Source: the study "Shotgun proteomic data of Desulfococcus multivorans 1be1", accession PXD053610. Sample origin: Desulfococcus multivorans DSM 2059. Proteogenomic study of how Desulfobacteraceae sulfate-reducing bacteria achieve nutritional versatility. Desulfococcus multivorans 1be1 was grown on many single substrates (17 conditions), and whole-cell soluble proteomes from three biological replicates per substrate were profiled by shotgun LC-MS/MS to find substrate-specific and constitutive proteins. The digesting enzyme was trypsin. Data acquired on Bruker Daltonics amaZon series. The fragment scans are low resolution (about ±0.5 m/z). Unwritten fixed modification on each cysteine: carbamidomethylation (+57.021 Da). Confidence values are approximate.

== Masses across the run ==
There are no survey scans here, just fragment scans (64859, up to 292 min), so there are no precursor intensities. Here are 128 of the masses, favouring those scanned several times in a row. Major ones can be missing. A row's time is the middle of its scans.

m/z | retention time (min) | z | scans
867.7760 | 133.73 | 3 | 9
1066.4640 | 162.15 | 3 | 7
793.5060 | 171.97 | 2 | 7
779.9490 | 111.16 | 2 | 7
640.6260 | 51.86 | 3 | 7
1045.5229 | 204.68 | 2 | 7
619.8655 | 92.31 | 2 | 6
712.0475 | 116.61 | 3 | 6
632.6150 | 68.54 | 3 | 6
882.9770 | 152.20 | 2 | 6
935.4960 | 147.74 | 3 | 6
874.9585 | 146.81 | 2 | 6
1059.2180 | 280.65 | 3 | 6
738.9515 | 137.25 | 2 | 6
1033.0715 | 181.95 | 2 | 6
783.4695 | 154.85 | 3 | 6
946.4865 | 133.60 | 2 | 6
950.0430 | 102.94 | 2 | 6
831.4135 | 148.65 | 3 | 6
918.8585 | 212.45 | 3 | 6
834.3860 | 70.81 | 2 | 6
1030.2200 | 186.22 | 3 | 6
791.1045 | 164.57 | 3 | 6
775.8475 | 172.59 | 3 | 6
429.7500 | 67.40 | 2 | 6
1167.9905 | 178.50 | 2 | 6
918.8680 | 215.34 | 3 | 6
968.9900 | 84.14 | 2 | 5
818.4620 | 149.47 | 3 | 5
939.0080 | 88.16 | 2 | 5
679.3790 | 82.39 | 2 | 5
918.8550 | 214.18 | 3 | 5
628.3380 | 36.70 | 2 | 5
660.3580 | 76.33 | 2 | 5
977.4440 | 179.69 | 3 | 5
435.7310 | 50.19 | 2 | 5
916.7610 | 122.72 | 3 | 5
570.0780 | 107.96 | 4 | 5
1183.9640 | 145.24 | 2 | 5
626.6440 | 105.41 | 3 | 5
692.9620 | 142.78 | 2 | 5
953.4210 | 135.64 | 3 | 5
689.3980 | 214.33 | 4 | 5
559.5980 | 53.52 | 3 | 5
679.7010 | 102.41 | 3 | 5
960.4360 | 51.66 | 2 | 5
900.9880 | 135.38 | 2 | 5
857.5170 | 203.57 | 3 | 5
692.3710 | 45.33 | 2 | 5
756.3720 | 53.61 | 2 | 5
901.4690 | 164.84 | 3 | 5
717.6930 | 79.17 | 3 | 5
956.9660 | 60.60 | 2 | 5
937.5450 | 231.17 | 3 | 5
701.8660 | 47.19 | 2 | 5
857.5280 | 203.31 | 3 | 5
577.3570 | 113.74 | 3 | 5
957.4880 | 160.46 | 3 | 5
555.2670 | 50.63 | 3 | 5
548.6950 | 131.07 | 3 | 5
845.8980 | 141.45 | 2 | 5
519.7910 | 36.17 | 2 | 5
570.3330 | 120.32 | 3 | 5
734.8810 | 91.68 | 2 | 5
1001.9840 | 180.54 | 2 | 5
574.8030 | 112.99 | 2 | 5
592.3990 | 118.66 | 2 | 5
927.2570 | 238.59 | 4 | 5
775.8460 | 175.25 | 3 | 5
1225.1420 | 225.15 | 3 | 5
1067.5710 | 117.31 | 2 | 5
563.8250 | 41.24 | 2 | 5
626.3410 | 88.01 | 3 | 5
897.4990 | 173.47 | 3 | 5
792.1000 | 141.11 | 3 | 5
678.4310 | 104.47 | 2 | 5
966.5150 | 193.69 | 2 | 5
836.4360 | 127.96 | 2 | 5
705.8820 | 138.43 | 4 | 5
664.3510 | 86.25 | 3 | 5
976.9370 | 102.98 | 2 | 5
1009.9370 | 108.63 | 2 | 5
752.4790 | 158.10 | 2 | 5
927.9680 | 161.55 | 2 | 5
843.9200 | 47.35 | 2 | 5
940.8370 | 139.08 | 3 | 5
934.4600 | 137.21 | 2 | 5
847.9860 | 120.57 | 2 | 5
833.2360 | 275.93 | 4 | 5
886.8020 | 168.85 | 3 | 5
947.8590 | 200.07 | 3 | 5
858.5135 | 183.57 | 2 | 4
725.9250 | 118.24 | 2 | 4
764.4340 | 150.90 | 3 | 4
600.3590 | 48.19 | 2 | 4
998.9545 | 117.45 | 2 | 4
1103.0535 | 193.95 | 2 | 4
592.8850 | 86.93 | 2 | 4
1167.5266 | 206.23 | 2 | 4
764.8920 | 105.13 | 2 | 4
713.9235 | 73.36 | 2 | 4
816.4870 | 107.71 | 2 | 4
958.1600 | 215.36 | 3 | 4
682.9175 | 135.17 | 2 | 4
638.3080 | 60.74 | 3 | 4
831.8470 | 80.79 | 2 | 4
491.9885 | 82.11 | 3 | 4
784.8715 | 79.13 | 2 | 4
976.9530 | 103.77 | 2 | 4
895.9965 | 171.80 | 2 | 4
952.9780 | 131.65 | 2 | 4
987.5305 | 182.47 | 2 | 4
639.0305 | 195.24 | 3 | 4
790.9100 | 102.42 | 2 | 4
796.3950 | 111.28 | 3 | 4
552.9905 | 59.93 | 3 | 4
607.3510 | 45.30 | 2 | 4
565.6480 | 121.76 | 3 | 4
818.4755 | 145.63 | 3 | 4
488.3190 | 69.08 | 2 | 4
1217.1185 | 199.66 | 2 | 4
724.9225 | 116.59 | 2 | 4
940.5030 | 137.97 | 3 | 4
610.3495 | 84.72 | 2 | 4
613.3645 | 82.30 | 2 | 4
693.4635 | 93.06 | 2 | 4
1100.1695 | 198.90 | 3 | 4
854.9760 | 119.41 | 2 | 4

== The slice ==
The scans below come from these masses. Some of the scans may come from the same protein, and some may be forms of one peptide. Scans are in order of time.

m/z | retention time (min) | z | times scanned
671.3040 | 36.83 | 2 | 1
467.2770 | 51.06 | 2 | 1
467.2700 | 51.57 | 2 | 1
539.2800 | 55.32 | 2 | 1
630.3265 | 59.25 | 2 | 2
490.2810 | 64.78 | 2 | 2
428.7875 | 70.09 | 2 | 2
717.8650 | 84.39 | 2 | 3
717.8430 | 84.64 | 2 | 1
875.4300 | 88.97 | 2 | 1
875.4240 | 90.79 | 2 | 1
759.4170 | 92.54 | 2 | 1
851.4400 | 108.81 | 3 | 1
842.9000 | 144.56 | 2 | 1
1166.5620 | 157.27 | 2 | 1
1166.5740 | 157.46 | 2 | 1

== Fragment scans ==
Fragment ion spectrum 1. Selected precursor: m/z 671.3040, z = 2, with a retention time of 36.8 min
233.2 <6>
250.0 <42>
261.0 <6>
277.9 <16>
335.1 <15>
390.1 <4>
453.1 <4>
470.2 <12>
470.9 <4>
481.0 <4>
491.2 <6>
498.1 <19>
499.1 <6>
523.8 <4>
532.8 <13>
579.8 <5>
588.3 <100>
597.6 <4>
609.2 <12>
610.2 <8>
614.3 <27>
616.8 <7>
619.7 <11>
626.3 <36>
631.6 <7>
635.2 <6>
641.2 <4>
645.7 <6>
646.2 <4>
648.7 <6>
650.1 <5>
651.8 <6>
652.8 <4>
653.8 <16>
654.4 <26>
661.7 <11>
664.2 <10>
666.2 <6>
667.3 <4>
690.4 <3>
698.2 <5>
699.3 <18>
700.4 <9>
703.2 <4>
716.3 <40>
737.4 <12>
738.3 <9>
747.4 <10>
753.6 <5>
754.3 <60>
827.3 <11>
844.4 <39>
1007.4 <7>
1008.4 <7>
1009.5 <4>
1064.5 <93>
Ranked matches:
1) NYGYQQPTEGGK: 99%
Protein: Serine protease (dsmv_0680, S7TH85)
Peaks accounted for: 250.0 = a2; 335.1 = b3; 390.1 = y4; 470.2 = a4; 481.0 = b4-NH3; 491.2 = y5; 498.1 = b4; 499.1 = b4 iso1; 532.8 = y10++; 588.3 = y6; 609.2 = b5-NH3; 614.3 = y11++; 626.3 = b5; 698.2 = y7-H2O; 699.3 = y7-NH3; 700.4 = y7-NH3 iso1; 716.3 = y7; 754.3 = b6; 827.3 = y8-NH3; 844.4 = y8; 1007.4 = y9; 1064.5 = y10

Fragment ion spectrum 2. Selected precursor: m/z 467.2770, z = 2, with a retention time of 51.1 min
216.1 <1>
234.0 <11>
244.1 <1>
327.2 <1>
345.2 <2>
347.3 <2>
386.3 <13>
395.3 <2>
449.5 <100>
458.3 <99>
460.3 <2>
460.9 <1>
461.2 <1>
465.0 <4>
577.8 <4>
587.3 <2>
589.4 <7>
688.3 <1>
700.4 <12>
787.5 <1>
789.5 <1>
Ranked matches:
1) GSTVELLSK: 99%
Protein: Electron transfer flavoprotein subunit alpha (dsmv_2379, S7V7F8)
Peaks accounted for: 234.0 = y2; 327.2 = b4-H2O; 345.2 = b4; 347.3 = y3; 386.3 = y7-H2O++; 395.3 = y7++; 458.3 = prec-H2O++; 460.3 = y4; 587.3 = b6; 589.4 = y5; 700.4 = b7

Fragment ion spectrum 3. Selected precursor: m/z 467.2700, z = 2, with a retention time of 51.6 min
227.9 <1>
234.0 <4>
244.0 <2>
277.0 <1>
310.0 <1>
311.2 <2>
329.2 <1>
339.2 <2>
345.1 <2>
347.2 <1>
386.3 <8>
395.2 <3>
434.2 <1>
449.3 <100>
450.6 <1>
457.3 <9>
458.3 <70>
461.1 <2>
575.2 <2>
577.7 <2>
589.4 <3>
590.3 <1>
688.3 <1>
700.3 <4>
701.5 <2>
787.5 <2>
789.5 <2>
The same precursor as scan 2. Shared peaks include that scan's b7, y2, y5 and y7++.
Ranked matches:
1) GSTVELLSK: 99%
Protein: Electron transfer flavoprotein subunit alpha (dsmv_2379, S7V7F8)
Peaks accounted for: 234.0 = y2; 386.3 = y7-H2O++; 395.2 = y7++; 457.3 = b5-NH3; 458.3 = prec-H2O++; 589.4 = y5; 590.3 = y5 iso1; 700.3 = b7

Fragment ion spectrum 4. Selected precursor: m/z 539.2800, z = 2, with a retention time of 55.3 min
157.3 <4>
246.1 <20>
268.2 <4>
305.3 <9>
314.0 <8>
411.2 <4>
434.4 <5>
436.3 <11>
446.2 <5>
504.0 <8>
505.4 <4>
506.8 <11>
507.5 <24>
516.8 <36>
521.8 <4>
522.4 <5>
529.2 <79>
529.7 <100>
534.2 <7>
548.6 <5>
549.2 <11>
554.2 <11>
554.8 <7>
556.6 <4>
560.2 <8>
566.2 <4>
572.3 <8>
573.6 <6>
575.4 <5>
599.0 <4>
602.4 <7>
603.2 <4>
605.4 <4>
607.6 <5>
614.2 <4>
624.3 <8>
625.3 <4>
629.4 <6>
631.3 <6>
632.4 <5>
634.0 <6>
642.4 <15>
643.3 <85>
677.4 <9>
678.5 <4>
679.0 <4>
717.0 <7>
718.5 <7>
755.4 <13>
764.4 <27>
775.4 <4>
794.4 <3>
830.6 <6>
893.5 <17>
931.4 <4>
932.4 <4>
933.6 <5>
Ranked matches:
1) ALESGLAMGTK: 99%
Protein: Pyruvate/ketoisovalerate oxidoreductase (dsmv_1294, S7VFP2)
Peaks accounted for: 305.3 = y3; 436.3 = y4; 504.0 = y10++; 602.4 = y6-H2O; 624.3 = b7-H2O; 625.3 = b7-H2O iso1; 642.4 = b7; 677.4 = y7; 678.5 = y7 iso1; 755.4 = b8-H2O; 764.4 = y8; 830.6 = b9; 893.5 = y9; 931.4 = b10

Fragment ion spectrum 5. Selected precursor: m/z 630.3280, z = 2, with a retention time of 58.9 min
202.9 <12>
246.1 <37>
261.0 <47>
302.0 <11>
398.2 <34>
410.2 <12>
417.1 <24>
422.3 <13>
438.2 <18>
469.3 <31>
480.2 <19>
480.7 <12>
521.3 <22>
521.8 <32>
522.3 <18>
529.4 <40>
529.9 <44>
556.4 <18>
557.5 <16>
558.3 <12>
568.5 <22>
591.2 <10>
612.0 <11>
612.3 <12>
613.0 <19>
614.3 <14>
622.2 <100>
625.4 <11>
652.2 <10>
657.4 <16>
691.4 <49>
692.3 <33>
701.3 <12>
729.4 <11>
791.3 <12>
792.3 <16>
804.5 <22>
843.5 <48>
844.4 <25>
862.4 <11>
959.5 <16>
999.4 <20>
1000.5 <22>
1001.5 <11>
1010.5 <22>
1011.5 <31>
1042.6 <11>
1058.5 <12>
Ranked matches:
1) AMVDGGFLAHNK: 99%
Protein: Electron transfer flavoprotein subunit alpha (dsmv_2379, S7V7F8)
Peaks accounted for: 202.9 = b2; 261.0 = y2; 302.0 = b3; 398.2 = y3; 417.1 = b4; 422.3 = y8++; 469.3 = y4; 529.4 = y10++; 622.2 = prec-NH3++; 729.4 = y6; 791.3 = b8; 843.5 = y8; 844.4 = y8 iso1; 862.4 = b9; 999.4 = b10

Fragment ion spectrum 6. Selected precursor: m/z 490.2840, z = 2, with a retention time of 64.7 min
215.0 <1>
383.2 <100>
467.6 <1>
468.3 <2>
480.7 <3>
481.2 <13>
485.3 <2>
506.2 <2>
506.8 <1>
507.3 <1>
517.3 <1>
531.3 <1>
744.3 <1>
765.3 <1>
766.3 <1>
Ranked matches:
1) LTPPAPDLR: 40%
Protein: Electron transfer flavoprotein subunit alpha (dsmv_2379, S7V7F8), if the peptide is right
Peaks accounted for: 383.2 = y7++; 481.2 = prec-H2O++

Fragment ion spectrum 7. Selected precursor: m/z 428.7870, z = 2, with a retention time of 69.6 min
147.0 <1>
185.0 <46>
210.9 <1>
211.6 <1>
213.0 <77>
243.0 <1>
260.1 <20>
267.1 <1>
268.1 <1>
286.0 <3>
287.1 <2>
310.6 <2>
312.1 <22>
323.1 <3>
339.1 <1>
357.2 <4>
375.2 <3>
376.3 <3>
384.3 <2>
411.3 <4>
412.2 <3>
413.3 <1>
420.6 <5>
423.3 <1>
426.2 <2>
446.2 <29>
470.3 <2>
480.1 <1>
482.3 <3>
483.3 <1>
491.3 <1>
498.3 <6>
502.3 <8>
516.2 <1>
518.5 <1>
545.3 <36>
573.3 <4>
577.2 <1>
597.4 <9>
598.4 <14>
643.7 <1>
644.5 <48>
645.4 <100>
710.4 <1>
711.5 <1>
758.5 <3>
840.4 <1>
Ranked matches:
1) VLVVADIK: 90%
Protein: Electron transfer flavoprotein subunit alpha (dsmv_2379, S7V7F8)
Peaks accounted for: 185.0 = a2; 213.0 = b2; 260.1 = y2; 312.1 = b3; 357.2 = y3-H2O; 375.2 = y3; 411.3 = b4; 446.2 = y4; 482.3 = b5; 483.3 = b5 iso1; 545.3 = y5; 597.4 = b6; 644.5 = y6

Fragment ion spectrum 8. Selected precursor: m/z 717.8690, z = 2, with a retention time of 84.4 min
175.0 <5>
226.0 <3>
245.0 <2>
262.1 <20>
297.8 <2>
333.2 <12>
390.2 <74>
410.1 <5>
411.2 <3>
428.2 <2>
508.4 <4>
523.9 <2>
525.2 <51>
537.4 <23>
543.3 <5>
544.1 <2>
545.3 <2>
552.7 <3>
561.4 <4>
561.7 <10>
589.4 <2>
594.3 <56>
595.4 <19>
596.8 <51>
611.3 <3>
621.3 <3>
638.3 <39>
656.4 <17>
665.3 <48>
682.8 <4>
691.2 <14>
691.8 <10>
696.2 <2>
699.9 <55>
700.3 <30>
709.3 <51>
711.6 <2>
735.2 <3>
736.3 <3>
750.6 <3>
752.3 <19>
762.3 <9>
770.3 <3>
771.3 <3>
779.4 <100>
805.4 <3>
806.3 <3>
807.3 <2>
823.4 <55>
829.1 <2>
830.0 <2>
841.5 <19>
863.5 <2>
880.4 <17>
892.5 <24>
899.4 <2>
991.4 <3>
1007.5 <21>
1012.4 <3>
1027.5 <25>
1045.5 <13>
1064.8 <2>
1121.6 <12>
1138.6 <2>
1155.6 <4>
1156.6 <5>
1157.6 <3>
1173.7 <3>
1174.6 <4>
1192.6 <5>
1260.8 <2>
Ranked matches:
1) ELANDLNAGFGASR: 99%
Protein: Electron transfer flavoprotein subunit alpha (dsmv_2379, S7V7F8)
Peaks accounted for: 175.0 = y1; 262.1 = y2; 333.2 = y3; 390.2 = y4; 428.2 = b4; 525.2 = b5-H2O; 537.4 = y5; 543.3 = b5; 544.1 = b5 iso1; 561.7 = y11++; 594.3 = y6; 595.4 = y6 iso1; 596.8 = y12++; 638.3 = b6-H2O; 656.4 = b6; 665.3 = y7; 709.3 = prec-H2O++; 752.3 = b7-H2O; 762.3 = y8-NH3; 770.3 = b7; 779.4 = y8; 823.4 = b8-H2O; 841.5 = b8; 880.4 = b9-H2O; 892.5 = y9; 1007.5 = y10; 1027.5 = b10-H2O; 1045.5 = b10; 1121.6 = y11; 1155.6 = b12-H2O; 1156.6 = b12-NH3; 1157.6 = b12-NH3 iso1; 1174.6 = y12-H2O; 1192.6 = y12

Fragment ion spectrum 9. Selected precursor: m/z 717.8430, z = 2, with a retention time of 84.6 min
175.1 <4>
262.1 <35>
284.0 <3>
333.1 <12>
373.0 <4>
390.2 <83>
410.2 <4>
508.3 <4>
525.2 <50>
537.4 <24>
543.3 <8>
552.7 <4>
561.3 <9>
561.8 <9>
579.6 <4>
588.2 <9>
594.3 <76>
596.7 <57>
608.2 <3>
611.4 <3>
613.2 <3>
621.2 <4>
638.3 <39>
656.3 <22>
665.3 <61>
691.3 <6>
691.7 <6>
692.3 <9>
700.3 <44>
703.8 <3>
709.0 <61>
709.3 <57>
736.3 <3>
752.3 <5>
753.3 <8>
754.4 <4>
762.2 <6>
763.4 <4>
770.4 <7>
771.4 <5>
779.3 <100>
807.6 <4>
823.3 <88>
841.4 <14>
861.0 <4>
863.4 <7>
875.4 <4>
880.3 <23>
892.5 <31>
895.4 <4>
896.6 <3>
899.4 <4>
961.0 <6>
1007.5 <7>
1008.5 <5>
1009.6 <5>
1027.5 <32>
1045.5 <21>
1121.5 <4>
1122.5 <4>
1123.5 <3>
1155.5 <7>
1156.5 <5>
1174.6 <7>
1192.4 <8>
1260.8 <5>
Same precursor as scan 8 and at about the same time. Shared peaks include scan 8's y6, y7, y8, y9, y10, y11, y11++ and y12++.
Ranked matches:
1) ELANDLNAGFGASR: 99%
Protein: Electron transfer flavoprotein subunit alpha (dsmv_2379, S7V7F8)
Peaks accounted for: 175.1 = y1; 262.1 = y2; 333.1 = y3; 390.2 = y4; 410.2 = b4-H2O; 525.2 = b5-H2O; 537.4 = y5; 543.3 = b5; 561.3 = y11++; 594.3 = y6; 596.7 = y12++; 638.3 = b6-H2O; 656.3 = b6; 665.3 = y7; 709.0 = prec-H2O++; 752.3 = b7-H2O; 753.3 = b7-NH3; 754.4 = b7-NH3 iso1; 770.4 = b7; 779.3 = y8; 823.3 = b8-H2O; 841.4 = b8; 875.4 = y9-NH3; 880.3 = b9-H2O; 892.5 = y9; 1007.5 = y10; 1008.5 = y10 iso1; 1027.5 = b10-H2O; 1045.5 = b10; 1121.5 = y11; 1155.5 = b12-H2O; 1174.6 = y12-H2O

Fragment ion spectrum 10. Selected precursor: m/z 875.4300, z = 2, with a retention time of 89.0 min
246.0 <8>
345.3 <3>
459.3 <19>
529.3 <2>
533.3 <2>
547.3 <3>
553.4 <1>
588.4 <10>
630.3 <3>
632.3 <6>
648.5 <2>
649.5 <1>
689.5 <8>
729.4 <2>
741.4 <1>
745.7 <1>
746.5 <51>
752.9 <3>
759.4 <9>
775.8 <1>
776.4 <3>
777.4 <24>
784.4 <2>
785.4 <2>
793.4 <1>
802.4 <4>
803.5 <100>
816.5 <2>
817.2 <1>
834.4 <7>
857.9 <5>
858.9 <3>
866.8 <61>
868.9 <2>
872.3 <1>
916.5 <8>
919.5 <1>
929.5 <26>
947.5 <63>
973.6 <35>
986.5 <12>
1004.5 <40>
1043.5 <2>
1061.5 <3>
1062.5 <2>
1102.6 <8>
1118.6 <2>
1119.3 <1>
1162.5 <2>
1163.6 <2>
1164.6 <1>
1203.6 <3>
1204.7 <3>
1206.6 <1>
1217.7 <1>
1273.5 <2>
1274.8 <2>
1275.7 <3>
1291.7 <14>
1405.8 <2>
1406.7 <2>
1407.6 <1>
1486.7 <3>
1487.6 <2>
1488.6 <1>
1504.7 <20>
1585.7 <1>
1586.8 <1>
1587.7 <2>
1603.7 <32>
Ranked matches:
1) AGAFEATEGIGGTENVVK: 99%
Protein: Electron transfer flavoprotein subunit alpha (dsmv_2379, S7V7F8)
Peaks accounted for: 345.3 = y3; 459.3 = y4; 529.3 = b6-H2O; 547.3 = b6; 588.4 = y5; 630.3 = b7-H2O; 689.5 = y6; 746.5 = y7; 759.4 = b8-H2O; 777.4 = b8; 803.5 = y8; 834.4 = b9; 866.8 = prec-H2O++; 916.5 = y9; 929.5 = b10-H2O; 947.5 = b10; 973.6 = y10; 986.5 = b11-H2O; 1004.5 = b11; 1043.5 = b12-H2O; 1061.5 = b12; 1062.5 = b12 iso1; 1102.6 = y11; 1162.5 = b13; 1163.6 = b13 iso1; 1203.6 = y12; 1204.7 = y12 iso1; 1273.5 = b14-H2O; 1274.8 = y13; 1291.7 = b14; 1405.8 = b15; 1406.7 = b15 iso1; 1486.7 = b16-H2O; 1504.7 = b16; 1603.7 = b17

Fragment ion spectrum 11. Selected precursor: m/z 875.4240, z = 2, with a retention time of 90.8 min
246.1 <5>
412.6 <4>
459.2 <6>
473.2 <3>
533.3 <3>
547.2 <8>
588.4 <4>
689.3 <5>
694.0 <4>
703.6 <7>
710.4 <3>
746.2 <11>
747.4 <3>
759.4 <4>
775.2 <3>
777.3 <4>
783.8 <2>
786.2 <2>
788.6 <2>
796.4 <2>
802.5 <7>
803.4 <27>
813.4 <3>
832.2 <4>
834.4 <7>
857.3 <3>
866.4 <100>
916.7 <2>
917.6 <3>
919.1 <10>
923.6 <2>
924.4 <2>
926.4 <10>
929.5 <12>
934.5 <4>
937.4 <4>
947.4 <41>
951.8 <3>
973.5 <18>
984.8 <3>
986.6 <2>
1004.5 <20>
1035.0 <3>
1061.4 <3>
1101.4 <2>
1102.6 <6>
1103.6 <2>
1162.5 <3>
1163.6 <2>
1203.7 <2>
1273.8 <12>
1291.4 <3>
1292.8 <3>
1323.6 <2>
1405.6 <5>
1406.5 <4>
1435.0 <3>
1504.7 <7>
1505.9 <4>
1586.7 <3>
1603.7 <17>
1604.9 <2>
The same precursor as scan 10, but 2 min later. The peaks in common include scan 10's b17, y5, y6, y7, y8, y10, y11 and y12.
Ranked matches:
1) AGAFEATEGIGGTENVVK: 99%
Protein: Electron transfer flavoprotein subunit alpha (dsmv_2379, S7V7F8)
Peaks accounted for: 246.1 = y2; 547.2 = b6; 588.4 = y5; 689.3 = y6; 746.2 = y7; 759.4 = b8-H2O; 777.3 = b8; 803.4 = y8; 834.4 = b9; 866.4 = prec-H2O++; 929.5 = b10-H2O; 947.4 = b10; 973.5 = y10; 986.6 = b11-H2O; 1004.5 = b11; 1061.4 = b12; 1102.6 = y11; 1103.6 = y11 iso1; 1162.5 = b13; 1163.6 = b13 iso1; 1203.7 = y12; 1291.4 = b14; 1405.6 = b15; 1406.5 = b15 iso1; 1504.7 = b16; 1505.9 = b16 iso1; 1586.7 = b17-NH3; 1603.7 = b17

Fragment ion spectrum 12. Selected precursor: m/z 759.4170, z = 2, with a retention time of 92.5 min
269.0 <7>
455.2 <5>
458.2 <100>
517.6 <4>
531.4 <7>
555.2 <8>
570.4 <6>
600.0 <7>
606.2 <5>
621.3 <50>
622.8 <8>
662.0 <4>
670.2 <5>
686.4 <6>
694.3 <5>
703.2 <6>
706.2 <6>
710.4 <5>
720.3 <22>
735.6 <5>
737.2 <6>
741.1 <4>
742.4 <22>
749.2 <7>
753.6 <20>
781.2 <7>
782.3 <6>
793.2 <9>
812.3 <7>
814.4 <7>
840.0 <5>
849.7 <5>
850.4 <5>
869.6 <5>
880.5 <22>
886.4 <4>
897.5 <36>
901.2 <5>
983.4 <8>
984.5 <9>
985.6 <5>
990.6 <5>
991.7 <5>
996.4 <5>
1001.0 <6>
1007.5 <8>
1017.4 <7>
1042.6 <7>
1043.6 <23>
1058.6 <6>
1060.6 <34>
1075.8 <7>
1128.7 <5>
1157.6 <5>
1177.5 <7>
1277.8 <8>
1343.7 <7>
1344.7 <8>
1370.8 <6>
Ranked matches:
1) IQVNNTQVYPWR: 98%
Protein: Serine protease (dsmv_0680, S7TH85)
Peaks accounted for: 455.2 = b4; 458.2 = y3; 621.3 = y4; 670.2 = b6; 720.3 = y5; 880.5 = b8-NH3; 897.5 = b8; 1042.6 = b9-H2O; 1043.6 = b9-NH3; 1060.6 = b9; 1157.6 = b10; 1177.5 = y9; 1343.7 = b11; 1344.7 = b11 iso1

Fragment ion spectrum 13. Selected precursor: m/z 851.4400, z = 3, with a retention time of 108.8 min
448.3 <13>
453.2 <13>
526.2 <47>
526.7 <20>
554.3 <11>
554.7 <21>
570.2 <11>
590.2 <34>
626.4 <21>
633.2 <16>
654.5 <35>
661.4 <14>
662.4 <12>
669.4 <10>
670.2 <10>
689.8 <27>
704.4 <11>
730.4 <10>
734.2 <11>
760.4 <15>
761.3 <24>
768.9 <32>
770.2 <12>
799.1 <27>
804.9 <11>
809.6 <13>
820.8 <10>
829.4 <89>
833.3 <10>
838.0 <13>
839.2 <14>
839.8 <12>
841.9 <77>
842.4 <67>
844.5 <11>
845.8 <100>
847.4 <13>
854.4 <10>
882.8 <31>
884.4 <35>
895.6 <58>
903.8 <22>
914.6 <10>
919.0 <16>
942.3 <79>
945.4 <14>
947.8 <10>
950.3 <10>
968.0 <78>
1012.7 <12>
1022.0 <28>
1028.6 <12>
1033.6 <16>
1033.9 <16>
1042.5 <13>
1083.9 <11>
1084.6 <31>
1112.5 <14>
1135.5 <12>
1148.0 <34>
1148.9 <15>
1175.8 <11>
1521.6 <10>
Ranked matches:
1) SAVQTMEVVAASAGAAGRPESAPAAPR: 99%
Protein: Serine protease (dsmv_0680, S7TH85)
Peaks accounted for: 448.3 = y9++; 526.2 = y10++; 654.5 = y14++; 669.4 = y7; 689.8 = y15++ or y22+++; 768.9 = y17++; 799.1 = y25+++; 829.4 = b18++; 845.8 = prec-H2O+++; 854.4 = y19++; 895.6 = y9; 903.8 = y20++; 942.3 = b20++; 945.4 = b9; 968.0 = y21++; 1012.7 = b22-H2O++; 1033.9 = y22++; 1148.0 = y24++

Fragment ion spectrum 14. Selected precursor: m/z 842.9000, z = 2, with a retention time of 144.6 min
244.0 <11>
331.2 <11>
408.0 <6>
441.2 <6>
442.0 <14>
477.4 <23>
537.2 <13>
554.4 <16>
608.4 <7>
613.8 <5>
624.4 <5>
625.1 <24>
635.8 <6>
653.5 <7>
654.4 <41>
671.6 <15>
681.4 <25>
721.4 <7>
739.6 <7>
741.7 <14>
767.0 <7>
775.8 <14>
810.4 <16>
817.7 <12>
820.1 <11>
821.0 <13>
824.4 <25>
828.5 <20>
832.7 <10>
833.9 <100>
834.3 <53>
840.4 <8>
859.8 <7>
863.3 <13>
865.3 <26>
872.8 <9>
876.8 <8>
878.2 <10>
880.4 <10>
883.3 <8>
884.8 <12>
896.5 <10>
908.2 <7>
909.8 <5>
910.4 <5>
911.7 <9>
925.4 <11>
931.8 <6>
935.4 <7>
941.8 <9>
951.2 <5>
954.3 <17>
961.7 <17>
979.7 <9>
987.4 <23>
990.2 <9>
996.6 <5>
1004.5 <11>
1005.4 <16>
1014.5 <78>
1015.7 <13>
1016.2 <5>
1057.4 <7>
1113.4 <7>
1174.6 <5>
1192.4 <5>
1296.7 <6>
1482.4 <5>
Ranked matches:
1) QSGADLVWFGFSEGGK: 90%
Protein: Electron transfer flavoprotein subunit alpha (dsmv_2379, S7V7F8)
Peaks accounted for: 441.2 = b5-H2O; 477.4 = y5; 554.4 = b6-H2O; 624.4 = y6; 653.5 = b7-H2O; 654.4 = b7-NH3; 671.6 = b7 or y12++; 681.4 = y7; 810.4 = y8-H2O; 828.5 = y8; 833.9 = prec-H2O++; 996.6 = y9-H2O; 1004.5 = b9; 1014.5 = y9

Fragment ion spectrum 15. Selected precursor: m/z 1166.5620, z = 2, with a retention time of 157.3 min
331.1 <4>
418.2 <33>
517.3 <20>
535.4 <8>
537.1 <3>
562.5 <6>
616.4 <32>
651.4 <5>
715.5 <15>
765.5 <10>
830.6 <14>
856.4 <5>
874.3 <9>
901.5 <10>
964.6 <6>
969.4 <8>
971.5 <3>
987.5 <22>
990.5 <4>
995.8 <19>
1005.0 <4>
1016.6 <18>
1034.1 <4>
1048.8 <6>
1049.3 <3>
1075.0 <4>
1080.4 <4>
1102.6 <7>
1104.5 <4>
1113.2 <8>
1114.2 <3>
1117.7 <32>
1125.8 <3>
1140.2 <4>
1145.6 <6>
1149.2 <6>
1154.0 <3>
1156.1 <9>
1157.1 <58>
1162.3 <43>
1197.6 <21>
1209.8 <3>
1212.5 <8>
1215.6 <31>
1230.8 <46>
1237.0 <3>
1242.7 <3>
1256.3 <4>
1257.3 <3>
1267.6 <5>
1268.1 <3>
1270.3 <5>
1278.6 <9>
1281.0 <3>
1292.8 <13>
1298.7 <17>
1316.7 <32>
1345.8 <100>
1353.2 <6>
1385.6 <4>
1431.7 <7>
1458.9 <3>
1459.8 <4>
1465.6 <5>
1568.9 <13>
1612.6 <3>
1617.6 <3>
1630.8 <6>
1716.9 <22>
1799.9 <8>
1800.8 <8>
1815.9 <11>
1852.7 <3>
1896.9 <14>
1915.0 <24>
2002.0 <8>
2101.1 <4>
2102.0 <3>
Ranked matches:
1) ELVSDASGDIDLTDADVVVSVGR: 99%
Protein: Electron transfer flavoprotein subunit alpha (dsmv_2379, S7V7F8)
Peaks accounted for: 418.2 = y4; 517.3 = y5; 616.4 = y6; 715.5 = y7; 830.6 = y8; 856.4 = b9-H2O; 874.3 = b9; 901.5 = y9; 969.4 = b10-H2O; 987.5 = b10; 1016.6 = y10; 1102.6 = b11; 1117.7 = y11; 1157.1 = prec-H2O++; 1197.6 = b12-H2O; 1215.6 = b12; 1230.8 = y12; 1298.7 = b13-H2O; 1316.7 = b13; 1345.8 = y13; 1431.7 = b14; 1458.9 = y14; 1617.6 = b16; 1630.8 = y16; 1716.9 = b17; 1815.9 = b18; 1896.9 = b19-H2O; 1915.0 = b19; 2002.0 = b20; 2101.1 = b21; 2102.0 = b21 iso1

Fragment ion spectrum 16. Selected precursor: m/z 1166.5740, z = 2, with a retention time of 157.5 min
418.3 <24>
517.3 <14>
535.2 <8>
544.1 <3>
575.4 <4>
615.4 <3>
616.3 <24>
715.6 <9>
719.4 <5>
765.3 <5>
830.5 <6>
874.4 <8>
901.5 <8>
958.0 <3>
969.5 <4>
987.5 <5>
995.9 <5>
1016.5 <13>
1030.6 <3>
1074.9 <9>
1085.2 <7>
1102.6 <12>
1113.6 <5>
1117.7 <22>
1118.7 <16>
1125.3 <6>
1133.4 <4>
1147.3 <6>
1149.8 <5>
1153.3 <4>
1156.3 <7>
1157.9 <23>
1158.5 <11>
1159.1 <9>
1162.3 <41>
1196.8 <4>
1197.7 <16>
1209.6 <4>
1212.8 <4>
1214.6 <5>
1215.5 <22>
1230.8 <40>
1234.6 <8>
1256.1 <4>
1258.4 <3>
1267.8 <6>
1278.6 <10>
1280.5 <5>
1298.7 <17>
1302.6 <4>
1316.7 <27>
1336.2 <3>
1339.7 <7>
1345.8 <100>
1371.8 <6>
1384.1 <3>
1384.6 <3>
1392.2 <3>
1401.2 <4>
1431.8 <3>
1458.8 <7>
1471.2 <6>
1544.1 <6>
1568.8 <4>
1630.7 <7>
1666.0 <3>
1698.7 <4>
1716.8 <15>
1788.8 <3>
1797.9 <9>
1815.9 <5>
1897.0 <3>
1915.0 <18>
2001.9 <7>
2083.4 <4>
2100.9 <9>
Same precursor as scan 15 and at about the same time. Shared peaks include that scan's y8, y9, y10, y11, y12, y13, y14 and y16.
Ranked matches:
1) ELVSDASGDIDLTDADVVVSVGR: 99%
Protein: Electron transfer flavoprotein subunit alpha (dsmv_2379, S7V7F8)
Peaks accounted for: 418.3 = y4; 517.3 = y5; 615.4 = b6; 616.3 = y6; 715.6 = y7; 830.5 = y8; 874.4 = b9; 901.5 = y9; 969.5 = b10-H2O; 987.5 = b10; 1016.5 = y10; 1102.6 = b11; 1117.7 = y11; 1118.7 = y11 iso1; 1157.9 = prec-H2O++; 1158.5 = prec-NH3++; 1197.7 = b12-H2O; 1212.8 = y12-H2O; 1215.5 = b12; 1230.8 = y12; 1298.7 = b13-H2O; 1316.7 = b13; 1345.8 = y13; 1431.8 = b14; 1458.8 = y14; 1630.7 = y16; 1698.7 = b17-H2O; 1716.8 = b17; 1788.8 = y18; 1797.9 = b18-H2O; 1815.9 = b18; 1897.0 = b19-H2O; 1915.0 = b19; 2001.9 = b20; 2100.9 = b21

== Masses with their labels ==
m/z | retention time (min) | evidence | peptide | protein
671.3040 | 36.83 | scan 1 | NYGYQQPTEGGK | Serine protease (S7TH85)
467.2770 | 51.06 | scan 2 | GSTVELLSK | Electron transfer flavoprotein subunit alpha (S7V7F8)
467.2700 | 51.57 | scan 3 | GSTVELLSK | Electron transfer flavoprotein subunit alpha (S7V7F8)
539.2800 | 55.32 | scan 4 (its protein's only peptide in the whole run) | ALESGLAMGTK | Pyruvate/ketoisovalerate oxidoreductase (S7VFP2) (rests on one peptide)
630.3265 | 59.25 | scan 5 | AMVDGGFLAHNK | Electron transfer flavoprotein subunit alpha (S7V7F8)
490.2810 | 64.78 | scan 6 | LTPPAPDLR (only a guess) | Electron transfer flavoprotein subunit alpha (S7V7F8), if the peptide is right
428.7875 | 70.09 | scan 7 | VLVVADIK | Electron transfer flavoprotein subunit alpha (S7V7F8)
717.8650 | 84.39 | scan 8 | ELANDLNAGFGASR | Electron transfer flavoprotein subunit alpha (S7V7F8)
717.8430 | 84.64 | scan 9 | ELANDLNAGFGASR | Electron transfer flavoprotein subunit alpha (S7V7F8)
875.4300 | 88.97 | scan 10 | AGAFEATEGIGGTENVVK | Electron transfer flavoprotein subunit alpha (S7V7F8)
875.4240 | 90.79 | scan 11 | AGAFEATEGIGGTENVVK | Electron transfer flavoprotein subunit alpha (S7V7F8)
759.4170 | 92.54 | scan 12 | IQVNNTQVYPWR | Serine protease (S7TH85)
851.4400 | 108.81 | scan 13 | SAVQTMEVVAASAGAAGRPESAPAAPR | Serine protease (S7TH85)
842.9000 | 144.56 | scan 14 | QSGADLVWFGFSEGGK | Electron transfer flavoprotein subunit alpha (S7V7F8)
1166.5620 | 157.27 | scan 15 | ELVSDASGDIDLTDADVVVSVGR | Electron transfer flavoprotein subunit alpha (S7V7F8)
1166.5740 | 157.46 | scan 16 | ELVSDASGDIDLTDADVVVSVGR | Electron transfer flavoprotein subunit alpha (S7V7F8)

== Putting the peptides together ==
- Scans 1, 12 and 13: 3 peptides of Serine protease (dsmv_0680, S7TH85). These scans cover residues 1060-1071, 1228-1254 and 1302-1313 of its 1521 residues.
- Scans 2, 3, 5, 7, 8, 9, 10, 11, 14, 15 and 16: 7 peptides of Electron transfer flavoprotein subunit alpha (dsmv_2379, S7V7F8). These scans cover residues 4-11, 17-25, 83-98, 154-171, 185-207 and 220-245 of its 319 residues. Scan 6 may belong here too.